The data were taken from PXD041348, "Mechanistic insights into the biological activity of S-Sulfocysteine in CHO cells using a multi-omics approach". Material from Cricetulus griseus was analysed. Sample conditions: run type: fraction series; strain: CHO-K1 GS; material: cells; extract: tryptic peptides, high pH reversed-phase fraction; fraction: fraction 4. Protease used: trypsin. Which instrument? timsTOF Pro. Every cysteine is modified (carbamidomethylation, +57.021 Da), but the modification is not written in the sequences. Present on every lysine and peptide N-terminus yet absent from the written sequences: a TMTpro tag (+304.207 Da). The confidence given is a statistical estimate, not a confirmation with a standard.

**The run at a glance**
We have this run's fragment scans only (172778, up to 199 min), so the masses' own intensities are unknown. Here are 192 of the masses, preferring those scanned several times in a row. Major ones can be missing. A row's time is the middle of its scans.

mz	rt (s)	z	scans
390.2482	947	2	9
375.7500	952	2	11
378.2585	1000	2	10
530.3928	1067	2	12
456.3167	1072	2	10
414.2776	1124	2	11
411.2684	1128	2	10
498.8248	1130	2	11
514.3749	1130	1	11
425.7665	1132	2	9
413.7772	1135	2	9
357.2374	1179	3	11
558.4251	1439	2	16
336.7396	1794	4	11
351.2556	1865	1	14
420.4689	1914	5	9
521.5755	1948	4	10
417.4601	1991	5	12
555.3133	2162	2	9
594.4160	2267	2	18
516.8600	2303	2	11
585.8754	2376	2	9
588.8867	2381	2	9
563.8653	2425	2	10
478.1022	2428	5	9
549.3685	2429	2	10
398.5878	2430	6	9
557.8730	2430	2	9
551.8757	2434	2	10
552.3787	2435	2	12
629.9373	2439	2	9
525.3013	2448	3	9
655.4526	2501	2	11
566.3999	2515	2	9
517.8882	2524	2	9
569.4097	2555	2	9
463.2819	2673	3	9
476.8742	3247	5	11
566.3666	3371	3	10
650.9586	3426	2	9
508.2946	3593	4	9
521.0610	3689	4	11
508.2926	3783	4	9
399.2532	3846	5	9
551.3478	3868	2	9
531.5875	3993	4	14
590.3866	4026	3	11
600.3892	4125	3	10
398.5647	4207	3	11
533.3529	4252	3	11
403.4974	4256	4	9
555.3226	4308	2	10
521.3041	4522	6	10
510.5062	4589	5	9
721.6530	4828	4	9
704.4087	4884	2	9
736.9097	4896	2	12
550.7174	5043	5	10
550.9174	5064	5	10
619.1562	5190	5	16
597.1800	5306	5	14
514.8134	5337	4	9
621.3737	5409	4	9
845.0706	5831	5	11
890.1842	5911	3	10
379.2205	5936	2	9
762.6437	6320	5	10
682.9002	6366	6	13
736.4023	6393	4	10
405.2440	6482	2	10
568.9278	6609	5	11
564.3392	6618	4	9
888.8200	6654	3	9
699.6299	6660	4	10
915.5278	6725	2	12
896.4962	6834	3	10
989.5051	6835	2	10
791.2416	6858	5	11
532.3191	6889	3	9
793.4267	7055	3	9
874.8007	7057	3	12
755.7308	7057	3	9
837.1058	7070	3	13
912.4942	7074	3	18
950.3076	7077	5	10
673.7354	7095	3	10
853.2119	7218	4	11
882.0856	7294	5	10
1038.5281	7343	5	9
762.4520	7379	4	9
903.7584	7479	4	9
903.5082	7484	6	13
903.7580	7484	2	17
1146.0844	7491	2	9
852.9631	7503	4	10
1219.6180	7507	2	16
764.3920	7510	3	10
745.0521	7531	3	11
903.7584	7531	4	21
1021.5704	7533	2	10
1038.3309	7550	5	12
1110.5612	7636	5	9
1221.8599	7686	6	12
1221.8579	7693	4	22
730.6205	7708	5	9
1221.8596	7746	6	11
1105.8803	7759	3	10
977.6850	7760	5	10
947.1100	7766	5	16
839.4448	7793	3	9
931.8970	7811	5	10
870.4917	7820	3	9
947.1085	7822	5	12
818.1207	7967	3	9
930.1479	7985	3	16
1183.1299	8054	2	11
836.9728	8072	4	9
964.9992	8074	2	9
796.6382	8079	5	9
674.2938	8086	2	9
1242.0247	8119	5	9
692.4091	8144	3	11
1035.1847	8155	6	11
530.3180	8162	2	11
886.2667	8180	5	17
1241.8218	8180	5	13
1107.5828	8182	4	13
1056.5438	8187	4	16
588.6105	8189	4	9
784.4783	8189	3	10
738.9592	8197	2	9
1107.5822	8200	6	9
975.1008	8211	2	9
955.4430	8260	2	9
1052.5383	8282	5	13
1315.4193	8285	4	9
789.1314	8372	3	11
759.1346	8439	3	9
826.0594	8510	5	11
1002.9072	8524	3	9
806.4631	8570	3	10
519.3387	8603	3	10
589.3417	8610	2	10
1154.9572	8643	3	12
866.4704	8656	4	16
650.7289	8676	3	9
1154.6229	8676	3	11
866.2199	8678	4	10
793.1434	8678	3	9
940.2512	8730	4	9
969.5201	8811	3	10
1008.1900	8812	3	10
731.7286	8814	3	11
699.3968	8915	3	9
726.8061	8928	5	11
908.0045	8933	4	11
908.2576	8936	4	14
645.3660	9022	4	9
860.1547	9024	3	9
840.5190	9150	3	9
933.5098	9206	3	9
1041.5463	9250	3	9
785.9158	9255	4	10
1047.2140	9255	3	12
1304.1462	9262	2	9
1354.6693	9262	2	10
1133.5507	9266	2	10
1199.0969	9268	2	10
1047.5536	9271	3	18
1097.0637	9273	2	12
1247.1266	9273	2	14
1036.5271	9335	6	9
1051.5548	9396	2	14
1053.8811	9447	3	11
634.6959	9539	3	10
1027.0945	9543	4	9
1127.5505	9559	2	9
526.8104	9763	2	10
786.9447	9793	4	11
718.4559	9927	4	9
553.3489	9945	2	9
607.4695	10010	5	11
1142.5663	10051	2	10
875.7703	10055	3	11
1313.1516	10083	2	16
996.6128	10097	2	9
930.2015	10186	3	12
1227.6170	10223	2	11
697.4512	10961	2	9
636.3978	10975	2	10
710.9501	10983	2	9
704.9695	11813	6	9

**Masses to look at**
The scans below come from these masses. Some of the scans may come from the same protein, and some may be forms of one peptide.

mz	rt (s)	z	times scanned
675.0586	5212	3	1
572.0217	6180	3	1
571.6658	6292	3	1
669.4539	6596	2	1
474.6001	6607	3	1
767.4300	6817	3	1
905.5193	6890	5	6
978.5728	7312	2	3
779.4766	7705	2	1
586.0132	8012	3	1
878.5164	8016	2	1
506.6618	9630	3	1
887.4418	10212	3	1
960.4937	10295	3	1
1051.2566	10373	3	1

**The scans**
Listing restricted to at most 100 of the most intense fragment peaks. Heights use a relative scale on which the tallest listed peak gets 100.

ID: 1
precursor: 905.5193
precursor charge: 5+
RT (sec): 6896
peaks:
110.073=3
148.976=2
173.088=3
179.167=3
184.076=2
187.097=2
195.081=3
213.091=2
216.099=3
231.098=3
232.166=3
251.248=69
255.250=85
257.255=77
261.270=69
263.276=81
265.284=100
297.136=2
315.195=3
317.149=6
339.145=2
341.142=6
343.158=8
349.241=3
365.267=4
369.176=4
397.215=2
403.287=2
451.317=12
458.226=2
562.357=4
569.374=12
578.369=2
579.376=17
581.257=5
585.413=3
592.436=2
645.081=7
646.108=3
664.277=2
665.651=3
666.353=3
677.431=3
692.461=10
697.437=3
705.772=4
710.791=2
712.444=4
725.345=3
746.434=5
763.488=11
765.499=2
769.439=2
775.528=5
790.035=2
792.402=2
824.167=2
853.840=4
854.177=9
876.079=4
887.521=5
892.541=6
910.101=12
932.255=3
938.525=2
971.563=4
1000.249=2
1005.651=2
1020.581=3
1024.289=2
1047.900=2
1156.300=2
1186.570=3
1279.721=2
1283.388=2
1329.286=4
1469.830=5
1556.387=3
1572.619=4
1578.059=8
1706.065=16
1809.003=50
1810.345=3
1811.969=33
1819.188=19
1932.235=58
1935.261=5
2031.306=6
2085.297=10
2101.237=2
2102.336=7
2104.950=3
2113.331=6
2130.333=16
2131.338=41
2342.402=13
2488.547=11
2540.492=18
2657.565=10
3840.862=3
Identified fragments: y1 = 451.317 | y2 = 579.376 | y3 = 692.461 | y4 = 763.488 | y5 = 892.541 | b2(2+) = 585.413 | b6 = 1578.059 | b7(3+) = 569.374 | b8 = 1819.188 | b8(2+) = 910.101 | b9(3+) = 645.081 | b10(3+) = 677.431 | b11 = 2131.338 | b17 = 2657.565 | b17(2+) = 1329.286 | y2-17 = 562.357 | b11-18 = 2113.331 | b16-18 = 2540.492
Possible peptides:
1) KKPTPIQLNPTPDGSAVNGTSSAETNLEALQK: 90%
Source protein: Dual specificity mitogen-activated protein kinase kinase 1 (MAP2K1, Q63980)

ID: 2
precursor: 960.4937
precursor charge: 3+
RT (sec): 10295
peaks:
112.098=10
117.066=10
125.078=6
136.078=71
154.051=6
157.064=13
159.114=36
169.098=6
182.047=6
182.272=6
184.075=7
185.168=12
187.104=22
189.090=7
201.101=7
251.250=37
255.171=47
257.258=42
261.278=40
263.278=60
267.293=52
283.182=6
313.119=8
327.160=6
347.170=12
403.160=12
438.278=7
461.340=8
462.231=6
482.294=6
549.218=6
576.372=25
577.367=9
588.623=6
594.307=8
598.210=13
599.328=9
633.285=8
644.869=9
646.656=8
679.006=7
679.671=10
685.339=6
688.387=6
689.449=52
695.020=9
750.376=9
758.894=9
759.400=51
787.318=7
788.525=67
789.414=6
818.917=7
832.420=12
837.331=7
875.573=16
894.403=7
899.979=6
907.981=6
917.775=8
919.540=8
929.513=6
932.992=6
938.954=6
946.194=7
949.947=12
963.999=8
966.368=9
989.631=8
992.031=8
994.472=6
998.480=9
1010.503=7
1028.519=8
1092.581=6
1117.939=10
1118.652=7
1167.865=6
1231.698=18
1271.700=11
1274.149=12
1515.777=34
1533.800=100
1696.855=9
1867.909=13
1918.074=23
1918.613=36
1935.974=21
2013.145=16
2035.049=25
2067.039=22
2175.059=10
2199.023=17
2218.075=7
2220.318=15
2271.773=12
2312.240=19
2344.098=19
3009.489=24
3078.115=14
Identified fragments: no ion series assigned
Possible peptides: unidentified

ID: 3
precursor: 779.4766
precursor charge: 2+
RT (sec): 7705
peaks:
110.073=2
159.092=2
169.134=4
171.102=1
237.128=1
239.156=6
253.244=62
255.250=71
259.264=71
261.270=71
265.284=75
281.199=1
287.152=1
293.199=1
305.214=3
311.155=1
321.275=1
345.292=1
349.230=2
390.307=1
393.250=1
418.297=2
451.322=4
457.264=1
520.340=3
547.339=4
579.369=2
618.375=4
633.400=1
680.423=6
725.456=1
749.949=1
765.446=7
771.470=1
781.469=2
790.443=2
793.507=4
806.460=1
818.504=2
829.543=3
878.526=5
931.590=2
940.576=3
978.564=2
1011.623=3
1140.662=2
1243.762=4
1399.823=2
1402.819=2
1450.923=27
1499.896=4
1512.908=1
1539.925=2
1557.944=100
Identified fragments: y1 = 451.322 | y3 = 680.423 | y4 = 793.507 | y5 = 940.576 | y7 = 1140.662 | b1 = 418.297 | b2 = 547.339 | b3 = 618.375 | b4 = 765.446 | b5 = 878.526 | a1 = 390.307 | parent = 1557.944 | intact tag = 305.214
Possible peptides:
1) LEAFLTQK: 90%
Source protein: Dual specificity mitogen-activated protein kinase kinase 1 (MAP2K1, Q63980)

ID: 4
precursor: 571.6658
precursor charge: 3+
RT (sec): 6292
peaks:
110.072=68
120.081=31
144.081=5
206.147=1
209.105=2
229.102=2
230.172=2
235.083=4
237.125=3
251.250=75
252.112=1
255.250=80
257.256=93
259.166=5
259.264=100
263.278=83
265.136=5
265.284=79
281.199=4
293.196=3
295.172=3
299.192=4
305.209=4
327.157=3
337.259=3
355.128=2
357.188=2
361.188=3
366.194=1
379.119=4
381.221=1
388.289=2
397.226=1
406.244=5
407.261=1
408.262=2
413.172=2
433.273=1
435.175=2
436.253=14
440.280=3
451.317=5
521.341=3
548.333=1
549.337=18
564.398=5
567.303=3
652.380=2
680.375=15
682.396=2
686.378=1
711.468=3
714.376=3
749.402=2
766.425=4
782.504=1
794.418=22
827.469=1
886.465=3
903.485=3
Identified fragments: y1 = 451.317 | y2 = 564.398 | y3 = 711.468 | y4 = 782.504 | b1 = 436.253 | b2 = 549.337 | b3 = 680.375 | b4 = 794.418 | a1 = 408.262 | a2 = 521.341 | a3 = 652.380 | a4 = 766.425 | Imm-H = 110.072 | Imm-F = 120.081
Possible peptides:
1) MLMNHAFIK: 99%
Source protein: a variant or close relative of Dual specificity mitogen-activated protein kinase kinase 1 (MAP2K1, Q63980)

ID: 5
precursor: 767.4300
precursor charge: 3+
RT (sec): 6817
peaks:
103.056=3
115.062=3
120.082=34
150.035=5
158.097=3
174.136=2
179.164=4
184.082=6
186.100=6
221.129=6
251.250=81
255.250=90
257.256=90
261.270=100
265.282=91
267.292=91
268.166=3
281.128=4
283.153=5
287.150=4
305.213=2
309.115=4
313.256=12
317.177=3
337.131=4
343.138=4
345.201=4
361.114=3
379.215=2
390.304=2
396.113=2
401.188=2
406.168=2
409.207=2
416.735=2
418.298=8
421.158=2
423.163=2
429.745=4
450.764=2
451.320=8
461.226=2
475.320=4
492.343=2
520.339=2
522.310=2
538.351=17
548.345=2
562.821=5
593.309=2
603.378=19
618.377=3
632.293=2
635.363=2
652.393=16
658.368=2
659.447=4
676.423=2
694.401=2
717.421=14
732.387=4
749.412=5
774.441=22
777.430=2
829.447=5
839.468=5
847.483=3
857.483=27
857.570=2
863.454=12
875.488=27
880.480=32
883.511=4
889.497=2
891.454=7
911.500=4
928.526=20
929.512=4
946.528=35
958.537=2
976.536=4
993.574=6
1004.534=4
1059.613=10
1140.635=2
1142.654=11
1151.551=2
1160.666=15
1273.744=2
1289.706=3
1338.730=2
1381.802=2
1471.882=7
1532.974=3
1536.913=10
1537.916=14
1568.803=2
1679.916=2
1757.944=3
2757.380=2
Identified fragments: y1 = 451.320 | y2 = 538.351 | y3 = 652.393 | y5 = 880.480 | y7 = 1140.635 | b1 = 418.298 | b2 = 475.320 | b3 = 603.378 | b4 = 717.421 | b5 = 774.441 | b6 = 875.488 | b7 = 946.528 | b8 = 1059.613 | b9 = 1160.666 | y2-18 = 520.339 | y3-17 = 635.363 | y4-17 = 749.412 | y5-17 = 863.454 | y6-17 = 976.536 | y13-18 = 1679.916 | b6-18 = 857.483 | b9-18 = 1142.654 | b10-18 = 1289.706 | a1 = 390.304 | internal NNN = 343.138 | Imm-F = 120.082 | intact tag = 305.213
Possible peptides:
1) LGQNGTAITFINNNSK: 99%
Source protein: Probable ATP-dependent RNA helicase DDX59 (Ddx59, A0A9J7JQY5)

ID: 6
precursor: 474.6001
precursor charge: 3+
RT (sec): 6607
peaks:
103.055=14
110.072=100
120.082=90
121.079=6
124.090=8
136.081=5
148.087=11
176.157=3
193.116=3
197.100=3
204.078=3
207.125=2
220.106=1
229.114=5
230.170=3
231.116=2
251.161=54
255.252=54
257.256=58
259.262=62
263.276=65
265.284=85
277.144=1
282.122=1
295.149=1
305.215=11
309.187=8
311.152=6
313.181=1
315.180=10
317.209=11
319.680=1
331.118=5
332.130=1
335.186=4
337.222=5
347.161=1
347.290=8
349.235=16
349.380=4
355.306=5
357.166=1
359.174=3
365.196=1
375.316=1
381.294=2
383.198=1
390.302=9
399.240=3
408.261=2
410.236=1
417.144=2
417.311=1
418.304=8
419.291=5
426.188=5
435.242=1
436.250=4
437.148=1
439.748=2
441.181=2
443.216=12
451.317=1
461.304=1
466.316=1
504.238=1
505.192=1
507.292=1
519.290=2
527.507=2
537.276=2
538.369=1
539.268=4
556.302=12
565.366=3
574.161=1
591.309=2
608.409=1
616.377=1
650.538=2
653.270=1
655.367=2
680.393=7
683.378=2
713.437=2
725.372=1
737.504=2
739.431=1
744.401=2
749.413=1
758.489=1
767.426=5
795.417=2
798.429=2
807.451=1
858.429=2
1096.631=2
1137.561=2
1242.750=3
Identified fragments: y3 = 443.216 | y4 = 556.302 | y5 = 655.367 | b2 = 565.366 | b3 = 680.393 | b4 = 767.426 | y2-17 = 295.149 | y3-17 = 426.188 | y6-17 = 725.372 | b4-18 = 749.413 | a1 = 390.302 | a4 = 739.431 | Imm-H = 110.072 | Imm-F = 120.082 | intact tag = 305.215
Possible peptides:
1) IFDSVIMHR: 99%
Source protein: Bis(monoacylglycero)phosphate synthase CLN5 (Cln5, A0A8C2L8A2)

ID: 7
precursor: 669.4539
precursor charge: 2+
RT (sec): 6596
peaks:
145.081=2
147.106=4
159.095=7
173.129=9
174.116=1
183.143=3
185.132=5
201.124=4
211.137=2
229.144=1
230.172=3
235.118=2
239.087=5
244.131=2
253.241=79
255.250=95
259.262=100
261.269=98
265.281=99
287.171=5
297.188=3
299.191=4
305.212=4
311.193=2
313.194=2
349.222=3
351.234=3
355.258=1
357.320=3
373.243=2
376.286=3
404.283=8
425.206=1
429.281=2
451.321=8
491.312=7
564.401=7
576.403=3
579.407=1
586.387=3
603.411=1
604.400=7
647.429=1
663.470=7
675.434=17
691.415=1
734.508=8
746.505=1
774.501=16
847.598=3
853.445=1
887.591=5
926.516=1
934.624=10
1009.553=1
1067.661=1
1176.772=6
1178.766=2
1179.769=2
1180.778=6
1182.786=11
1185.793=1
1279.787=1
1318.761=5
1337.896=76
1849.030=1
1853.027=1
Identified fragments: y1 = 451.321 | y2 = 564.401 | y3 = 663.470 | y4 = 734.508 | y5 = 847.598 | y6 = 934.624 | b1 = 404.283 | b2 = 491.312 | b3 = 604.400 | b4 = 675.434 | b5 = 774.501 | b6 = 887.591 | b3-18 = 586.387 | a1 = 376.286 | a3 = 576.403 | a5 = 746.505 | parent = 1337.896 | intact tag = 305.212
Possible peptides:
1) VSIAVIK: 85%
2) another sequence or form: 15%
Source protein: Dual specificity mitogen-activated protein kinase kinase 1 (MAP2K1, Q63980)

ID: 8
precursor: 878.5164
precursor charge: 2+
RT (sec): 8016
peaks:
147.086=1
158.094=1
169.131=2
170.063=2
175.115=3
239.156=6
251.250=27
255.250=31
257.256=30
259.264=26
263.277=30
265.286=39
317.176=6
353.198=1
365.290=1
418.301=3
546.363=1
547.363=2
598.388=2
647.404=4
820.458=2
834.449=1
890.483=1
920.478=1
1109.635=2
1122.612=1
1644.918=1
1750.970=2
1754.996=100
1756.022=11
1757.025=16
Identified fragments: y2 = 598.388 | y6 = 1109.635 | b1 = 418.301 | b2 = 546.363 | b3 = 647.404
Possible peptides:
1) LQTPVWEFK: 90%
Source protein: Bis(monoacylglycero)phosphate synthase CLN5 (Cln5, A0A8C2L8A2)

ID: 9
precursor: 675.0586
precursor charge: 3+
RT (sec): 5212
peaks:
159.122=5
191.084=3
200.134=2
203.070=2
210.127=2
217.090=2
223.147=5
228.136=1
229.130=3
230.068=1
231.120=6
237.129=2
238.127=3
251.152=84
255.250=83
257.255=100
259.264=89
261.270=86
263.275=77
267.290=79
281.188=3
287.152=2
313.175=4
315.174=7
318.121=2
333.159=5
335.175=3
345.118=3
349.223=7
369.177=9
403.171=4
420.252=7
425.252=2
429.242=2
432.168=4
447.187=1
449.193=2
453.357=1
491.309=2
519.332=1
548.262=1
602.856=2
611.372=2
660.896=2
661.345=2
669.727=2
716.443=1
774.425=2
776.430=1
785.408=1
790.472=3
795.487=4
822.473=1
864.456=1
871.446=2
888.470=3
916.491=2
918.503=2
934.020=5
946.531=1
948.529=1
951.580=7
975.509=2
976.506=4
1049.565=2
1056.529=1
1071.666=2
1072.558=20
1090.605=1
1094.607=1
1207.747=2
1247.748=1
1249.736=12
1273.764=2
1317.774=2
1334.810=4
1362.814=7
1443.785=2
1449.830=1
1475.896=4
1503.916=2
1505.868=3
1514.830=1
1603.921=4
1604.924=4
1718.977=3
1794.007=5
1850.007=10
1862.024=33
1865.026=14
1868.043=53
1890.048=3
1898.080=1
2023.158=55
Identified fragments: y3 = 449.193 | y4 = 548.262 | y5 = 661.345 | y6 = 774.425 | y7 = 888.470 | y8 = 975.509 | y9 = 1072.558 | y11 = 1603.921 | b6 = 1249.736 | b7 = 1362.814 | b8 = 1475.896 | y2-17 = 318.121 | y3-17 = 432.168 | y7-17 = 871.446 | a2 = 491.309 | parent = 2023.158 | y11 13C = 1604.924
Possible peptides:
1) DVKPSNILVNCR: 90%
Source protein: a variant or close relative of Dual specificity mitogen-activated protein kinase kinase 1 (MAP2K1, Q63980)

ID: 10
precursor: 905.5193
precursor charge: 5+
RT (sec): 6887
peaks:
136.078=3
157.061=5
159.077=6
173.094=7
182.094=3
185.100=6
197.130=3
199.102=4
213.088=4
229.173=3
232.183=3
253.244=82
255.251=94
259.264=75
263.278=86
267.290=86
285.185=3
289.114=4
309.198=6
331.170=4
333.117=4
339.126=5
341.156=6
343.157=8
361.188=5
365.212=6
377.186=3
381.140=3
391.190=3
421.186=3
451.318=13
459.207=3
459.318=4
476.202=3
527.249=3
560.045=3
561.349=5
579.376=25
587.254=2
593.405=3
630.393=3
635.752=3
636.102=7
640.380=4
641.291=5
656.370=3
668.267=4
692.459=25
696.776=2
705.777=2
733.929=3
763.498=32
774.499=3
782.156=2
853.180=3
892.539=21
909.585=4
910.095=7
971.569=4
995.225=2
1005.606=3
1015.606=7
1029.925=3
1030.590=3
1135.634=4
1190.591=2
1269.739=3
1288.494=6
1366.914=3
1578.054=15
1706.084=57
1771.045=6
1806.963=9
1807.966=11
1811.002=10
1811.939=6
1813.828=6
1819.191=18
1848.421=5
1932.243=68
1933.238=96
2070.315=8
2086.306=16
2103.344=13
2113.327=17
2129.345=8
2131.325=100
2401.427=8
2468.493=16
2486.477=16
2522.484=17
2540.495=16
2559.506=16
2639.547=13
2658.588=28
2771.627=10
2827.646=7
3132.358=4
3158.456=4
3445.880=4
Same precursor as scan 1 and at about the same time. The peaks in common include that scan's b8, b8(2+), b11, y1, y2, y3, y4 and y5.
Identified fragments: y1 = 451.318 | y2 = 579.376 | y3 = 692.459 | y4 = 763.498 | y5 = 892.539 | b6 = 1578.054 | b7 = 1706.084 | b8 = 1819.191 | b8(2+) = 910.095 | b9 = 1933.238 | b11 = 2131.325 | b18 = 2771.627 | b25(3+) = 1135.634 | b11-18 = 2113.327 | b16-18 = 2540.495 | b17-18 = 2639.547 | b27-17(2+) = 1807.966 | a11 = 2103.344
Possible peptides:
1) KKPTPIQLNPTPDGSAVNGTSSAETNLEALQK: 90%
Source protein: Dual specificity mitogen-activated protein kinase kinase 1 (MAP2K1, Q63980)

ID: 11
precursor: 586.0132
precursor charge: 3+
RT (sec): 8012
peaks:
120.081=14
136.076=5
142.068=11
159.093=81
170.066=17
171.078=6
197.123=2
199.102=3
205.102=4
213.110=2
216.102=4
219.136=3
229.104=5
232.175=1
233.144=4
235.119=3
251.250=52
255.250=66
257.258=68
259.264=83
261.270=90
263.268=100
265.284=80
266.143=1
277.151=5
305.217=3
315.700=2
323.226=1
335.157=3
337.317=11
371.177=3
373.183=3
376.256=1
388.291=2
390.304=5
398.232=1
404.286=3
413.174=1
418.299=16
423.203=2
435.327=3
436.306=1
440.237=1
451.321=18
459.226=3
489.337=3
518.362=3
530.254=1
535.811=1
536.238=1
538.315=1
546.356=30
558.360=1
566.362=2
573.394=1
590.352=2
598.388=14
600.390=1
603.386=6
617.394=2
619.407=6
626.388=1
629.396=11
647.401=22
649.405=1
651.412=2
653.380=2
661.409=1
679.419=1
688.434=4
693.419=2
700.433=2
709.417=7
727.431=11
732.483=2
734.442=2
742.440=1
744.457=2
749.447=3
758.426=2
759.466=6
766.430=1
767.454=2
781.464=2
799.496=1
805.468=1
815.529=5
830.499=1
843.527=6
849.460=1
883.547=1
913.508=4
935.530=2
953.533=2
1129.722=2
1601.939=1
The same neutral mass as scan 8, at another charge and at about the same time. Shared peaks include that scan's b1, b2, b3 and y2.
Identified fragments: y1 = 451.321 | y2 = 598.388 | y3 = 727.431 | y4 = 913.508 | b1 = 418.299 | b2 = 546.356 | b3 = 647.401 | b4 = 744.457 | b5 = 843.527 | y3-18 = 709.417 | b3-18 = 629.396 | a1 = 390.304 | a2 = 518.362 | a3 = 619.407 | a5 = 815.529 | Imm-F = 120.081 | Imm-W = 159.093 | intact tag = 305.217
Possible peptides:
1) LQTPVWEFK: 99%
Source protein: Bis(monoacylglycero)phosphate synthase CLN5 (Cln5, A0A8C2L8A2)

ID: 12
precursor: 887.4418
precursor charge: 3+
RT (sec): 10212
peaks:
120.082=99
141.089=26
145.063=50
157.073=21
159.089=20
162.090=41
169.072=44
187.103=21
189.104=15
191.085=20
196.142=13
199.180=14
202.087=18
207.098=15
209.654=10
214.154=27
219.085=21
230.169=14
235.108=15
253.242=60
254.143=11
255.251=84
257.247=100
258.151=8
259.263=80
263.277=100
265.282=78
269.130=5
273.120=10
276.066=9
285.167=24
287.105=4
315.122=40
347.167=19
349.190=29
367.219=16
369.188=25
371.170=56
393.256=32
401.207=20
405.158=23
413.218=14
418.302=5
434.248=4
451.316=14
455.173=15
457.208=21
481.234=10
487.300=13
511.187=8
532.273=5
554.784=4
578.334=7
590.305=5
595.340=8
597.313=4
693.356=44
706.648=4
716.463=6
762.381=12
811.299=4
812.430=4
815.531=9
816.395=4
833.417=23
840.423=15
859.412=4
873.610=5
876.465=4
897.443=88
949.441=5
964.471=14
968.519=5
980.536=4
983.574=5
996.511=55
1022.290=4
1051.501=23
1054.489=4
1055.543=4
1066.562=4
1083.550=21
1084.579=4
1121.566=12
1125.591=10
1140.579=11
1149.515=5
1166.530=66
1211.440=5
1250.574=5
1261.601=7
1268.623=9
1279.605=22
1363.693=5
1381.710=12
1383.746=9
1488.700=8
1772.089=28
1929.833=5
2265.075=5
Identified fragments: y2 = 258.151 | y7 = 762.381 | y8 = 833.417 | y9 = 964.471 | y10 = 1051.501 | y11 = 1166.530 | y12 = 1279.605 | b1 = 418.302 | b2 = 578.334 | b3 = 693.356 | b4 = 840.423 | b5 = 897.443 | b6 = 996.511 | b7 = 1083.550 | b8 = 1140.579 | b9 = 1268.623 | b10 = 1381.710 | y8-17 = 816.395 | y11-17 = 1149.515 | y12-18 = 1261.601 | b10-18 = 1363.693 | a4 = 812.430 | a6 = 968.519 | internal SGQ = 273.120 | Imm-F = 120.082
Possible peptides:
1) LCDFGVSGQLIDSMANSFVGT[-18.0106]R: 70%
2) LCDFGVSGQLIDSMANS[-18.0106]FVGTR: 15%
3) another sequence or form: 15%
Source protein: Dual specificity mitogen-activated protein kinase kinase 1 (MAP2K1, Q63980)

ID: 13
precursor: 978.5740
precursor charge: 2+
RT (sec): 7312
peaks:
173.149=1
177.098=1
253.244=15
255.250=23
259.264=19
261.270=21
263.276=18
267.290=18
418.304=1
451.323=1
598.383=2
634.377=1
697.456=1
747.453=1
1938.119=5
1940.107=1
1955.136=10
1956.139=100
Identified fragments: y1 = 451.323 | y2 = 598.383 | y3 = 697.456 | b1 = 418.304 | b3 = 634.377 | b4 = 747.453 | parent = 1956.139
Possible peptides:
1) ISELGAGNGGVVFK: 90%
Source protein: Dual specificity mitogen-activated protein kinase kinase 1 (MAP2K1, Q63980)

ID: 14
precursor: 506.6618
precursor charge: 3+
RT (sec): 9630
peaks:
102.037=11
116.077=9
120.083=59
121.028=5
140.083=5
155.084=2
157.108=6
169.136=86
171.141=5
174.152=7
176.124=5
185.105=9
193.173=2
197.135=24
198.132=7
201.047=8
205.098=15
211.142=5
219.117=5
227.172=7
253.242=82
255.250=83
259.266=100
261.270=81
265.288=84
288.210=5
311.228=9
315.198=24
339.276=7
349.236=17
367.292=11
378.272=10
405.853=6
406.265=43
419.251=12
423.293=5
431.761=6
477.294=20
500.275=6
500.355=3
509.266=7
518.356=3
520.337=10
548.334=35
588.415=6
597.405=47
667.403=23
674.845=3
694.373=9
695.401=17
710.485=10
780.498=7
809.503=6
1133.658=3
Identified fragments: y4 = 500.355 | y5 = 597.405 | y6 = 710.485 | b1 = 406.265 | b2 = 477.294 | b3 = 548.334 | b4 = 695.401 | y1-18 = 157.108 | a1 = 378.272 | a3 = 520.337 | a4 = 667.403 | internal LLPV = 423.293 | Imm-F = 120.083
Possible peptides:
1) TAAFLLPVIIR: 99%
Source protein: Probable ATP-dependent RNA helicase DDX59 (Ddx59, A0A9J7JQY5)

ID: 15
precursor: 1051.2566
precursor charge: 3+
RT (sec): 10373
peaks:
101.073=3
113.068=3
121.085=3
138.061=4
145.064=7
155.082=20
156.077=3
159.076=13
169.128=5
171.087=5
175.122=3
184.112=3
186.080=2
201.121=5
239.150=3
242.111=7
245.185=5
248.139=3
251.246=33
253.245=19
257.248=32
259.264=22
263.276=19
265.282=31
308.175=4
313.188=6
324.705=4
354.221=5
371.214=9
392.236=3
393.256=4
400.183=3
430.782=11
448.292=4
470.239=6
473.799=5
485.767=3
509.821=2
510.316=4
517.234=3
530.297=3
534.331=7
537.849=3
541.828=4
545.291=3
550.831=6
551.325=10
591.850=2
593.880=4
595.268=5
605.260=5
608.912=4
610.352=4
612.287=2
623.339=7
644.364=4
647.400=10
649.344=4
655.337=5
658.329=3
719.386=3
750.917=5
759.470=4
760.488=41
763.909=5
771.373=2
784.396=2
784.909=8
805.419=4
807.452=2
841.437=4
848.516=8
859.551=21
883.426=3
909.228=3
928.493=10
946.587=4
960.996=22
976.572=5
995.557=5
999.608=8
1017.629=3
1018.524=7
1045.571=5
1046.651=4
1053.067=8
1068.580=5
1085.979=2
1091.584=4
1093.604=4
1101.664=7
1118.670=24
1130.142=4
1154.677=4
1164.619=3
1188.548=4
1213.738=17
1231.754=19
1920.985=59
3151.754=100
Identified fragments: y1 = 175.122 | y7 = 848.516 | y8 = 976.572 | y9 = 1091.584 | y12(2+) = 719.386 | y17 = 1920.985 | y17(2+) = 960.996 | b2 = 534.331 | b3 = 647.400 | b4 = 760.488 | b5 = 859.551 | b6 = 946.587 | b7 = 1017.629 | b8 = 1118.670 | b9 = 1231.754 | b7-18 = 999.608 | b8-17 = 1101.664 | b9-18 = 1213.738 | parent-17(3+) = 1045.571 | parent = 3151.754 | internal PGS = 242.111
Possible peptides:
1) QTILVSATIPGSIEQFADQLLHNPVR: 99%
Source protein: Probable ATP-dependent RNA helicase DDX59 (Ddx59, A0A9J7JQY5)

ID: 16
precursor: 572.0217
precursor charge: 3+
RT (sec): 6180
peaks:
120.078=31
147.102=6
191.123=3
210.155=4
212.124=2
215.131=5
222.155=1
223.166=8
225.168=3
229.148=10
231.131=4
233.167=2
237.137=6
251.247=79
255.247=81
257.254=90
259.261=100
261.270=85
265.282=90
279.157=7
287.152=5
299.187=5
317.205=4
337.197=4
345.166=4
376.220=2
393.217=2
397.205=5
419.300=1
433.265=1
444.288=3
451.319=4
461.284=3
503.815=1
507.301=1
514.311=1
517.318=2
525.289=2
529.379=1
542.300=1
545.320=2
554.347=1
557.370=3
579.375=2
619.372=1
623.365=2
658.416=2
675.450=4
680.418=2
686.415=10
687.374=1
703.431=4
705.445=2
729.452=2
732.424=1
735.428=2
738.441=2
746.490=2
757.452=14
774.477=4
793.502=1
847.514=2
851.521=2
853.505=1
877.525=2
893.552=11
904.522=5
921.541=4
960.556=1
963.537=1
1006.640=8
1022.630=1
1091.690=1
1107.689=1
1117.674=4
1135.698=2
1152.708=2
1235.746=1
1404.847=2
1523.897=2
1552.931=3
Against scan 3, the neutral mass is about 156.10 Da heavier. Recurring here: scan 3's y1, y3 and y4. Shifted by that mass: scan 3's b2 to 703.431 (b3 here), b3 to 774.477 (b4 here), b4 to 921.541 (b5 here).
Identified fragments: y1 = 451.319 | y2 = 579.375 | y3 = 680.418 | y4 = 793.502 | b3 = 703.431 | b4 = 774.477 | b5 = 921.541 | b5(2+) = 461.284 | b7 = 1135.698 | y8-18 = 1235.746 | b2-17 = 557.370 | b3-17 = 686.415 | b4-17 = 757.452 | b5-17 = 904.522 | b7-18 = 1117.674 | b8-18(2+) = 623.365 | a3 = 675.450 | a5 = 893.552 | Imm-F = 120.078
Possible peptides:
1) RLEAFLTQK: 90%
Source protein: Dual specificity mitogen-activated protein kinase kinase 1 (MAP2K1, Q63980)

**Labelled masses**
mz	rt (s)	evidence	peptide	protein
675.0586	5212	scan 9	DVKPSNILVNCR	a variant or close relative of MAP2K1
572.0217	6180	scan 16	RLEAFLTQK	MAP2K1
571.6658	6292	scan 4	MLMNHAFIK	a variant or close relative of MAP2K1
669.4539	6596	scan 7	VSIAVIK	MAP2K1
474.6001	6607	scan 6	IFDSVIMHR	Cln5
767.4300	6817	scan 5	LGQNGTAITFINNNSK	Ddx59
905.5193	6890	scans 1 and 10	KKPTPIQLNPTPDGSAVNGTSSAETNLEALQK	MAP2K1
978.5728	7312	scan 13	ISELGAGNGGVVFK	MAP2K1
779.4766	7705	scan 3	LEAFLTQK	MAP2K1
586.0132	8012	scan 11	LQTPVWEFK	Cln5
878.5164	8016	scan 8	LQTPVWEFK	Cln5
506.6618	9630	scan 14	TAAFLLPVIIR	Ddx59
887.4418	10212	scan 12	LCDFGVSGQLIDSMANSFVGT[-18.0106]R (site uncertain)	MAP2K1
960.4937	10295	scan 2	unknown	-
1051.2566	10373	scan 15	QTILVSATIPGSIEQFADQLLHNPVR	Ddx59

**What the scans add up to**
- Scans 1, 3, 4, 7, 9, 10, 12, 13 and 16: 8 peptides of Dual specificity mitogen-activated protein kinase kinase 1 (MAP2K1, Q63980) or of its close relatives.
- Scans 5, 14 and 15: 3 peptides of Probable ATP-dependent RNA helicase DDX59 (Ddx59, A0A9J7JQY5). These scans cover residues 252-262, 377-402 and 537-552 of its 617 residues.
- Scans 6, 8 and 11: 2 peptides of Bis(monoacylglycero)phosphate synthase CLN5 (Cln5, A0A8C2L8A2). These scans cover residues 82-90 and 296-304 of its 343 residues.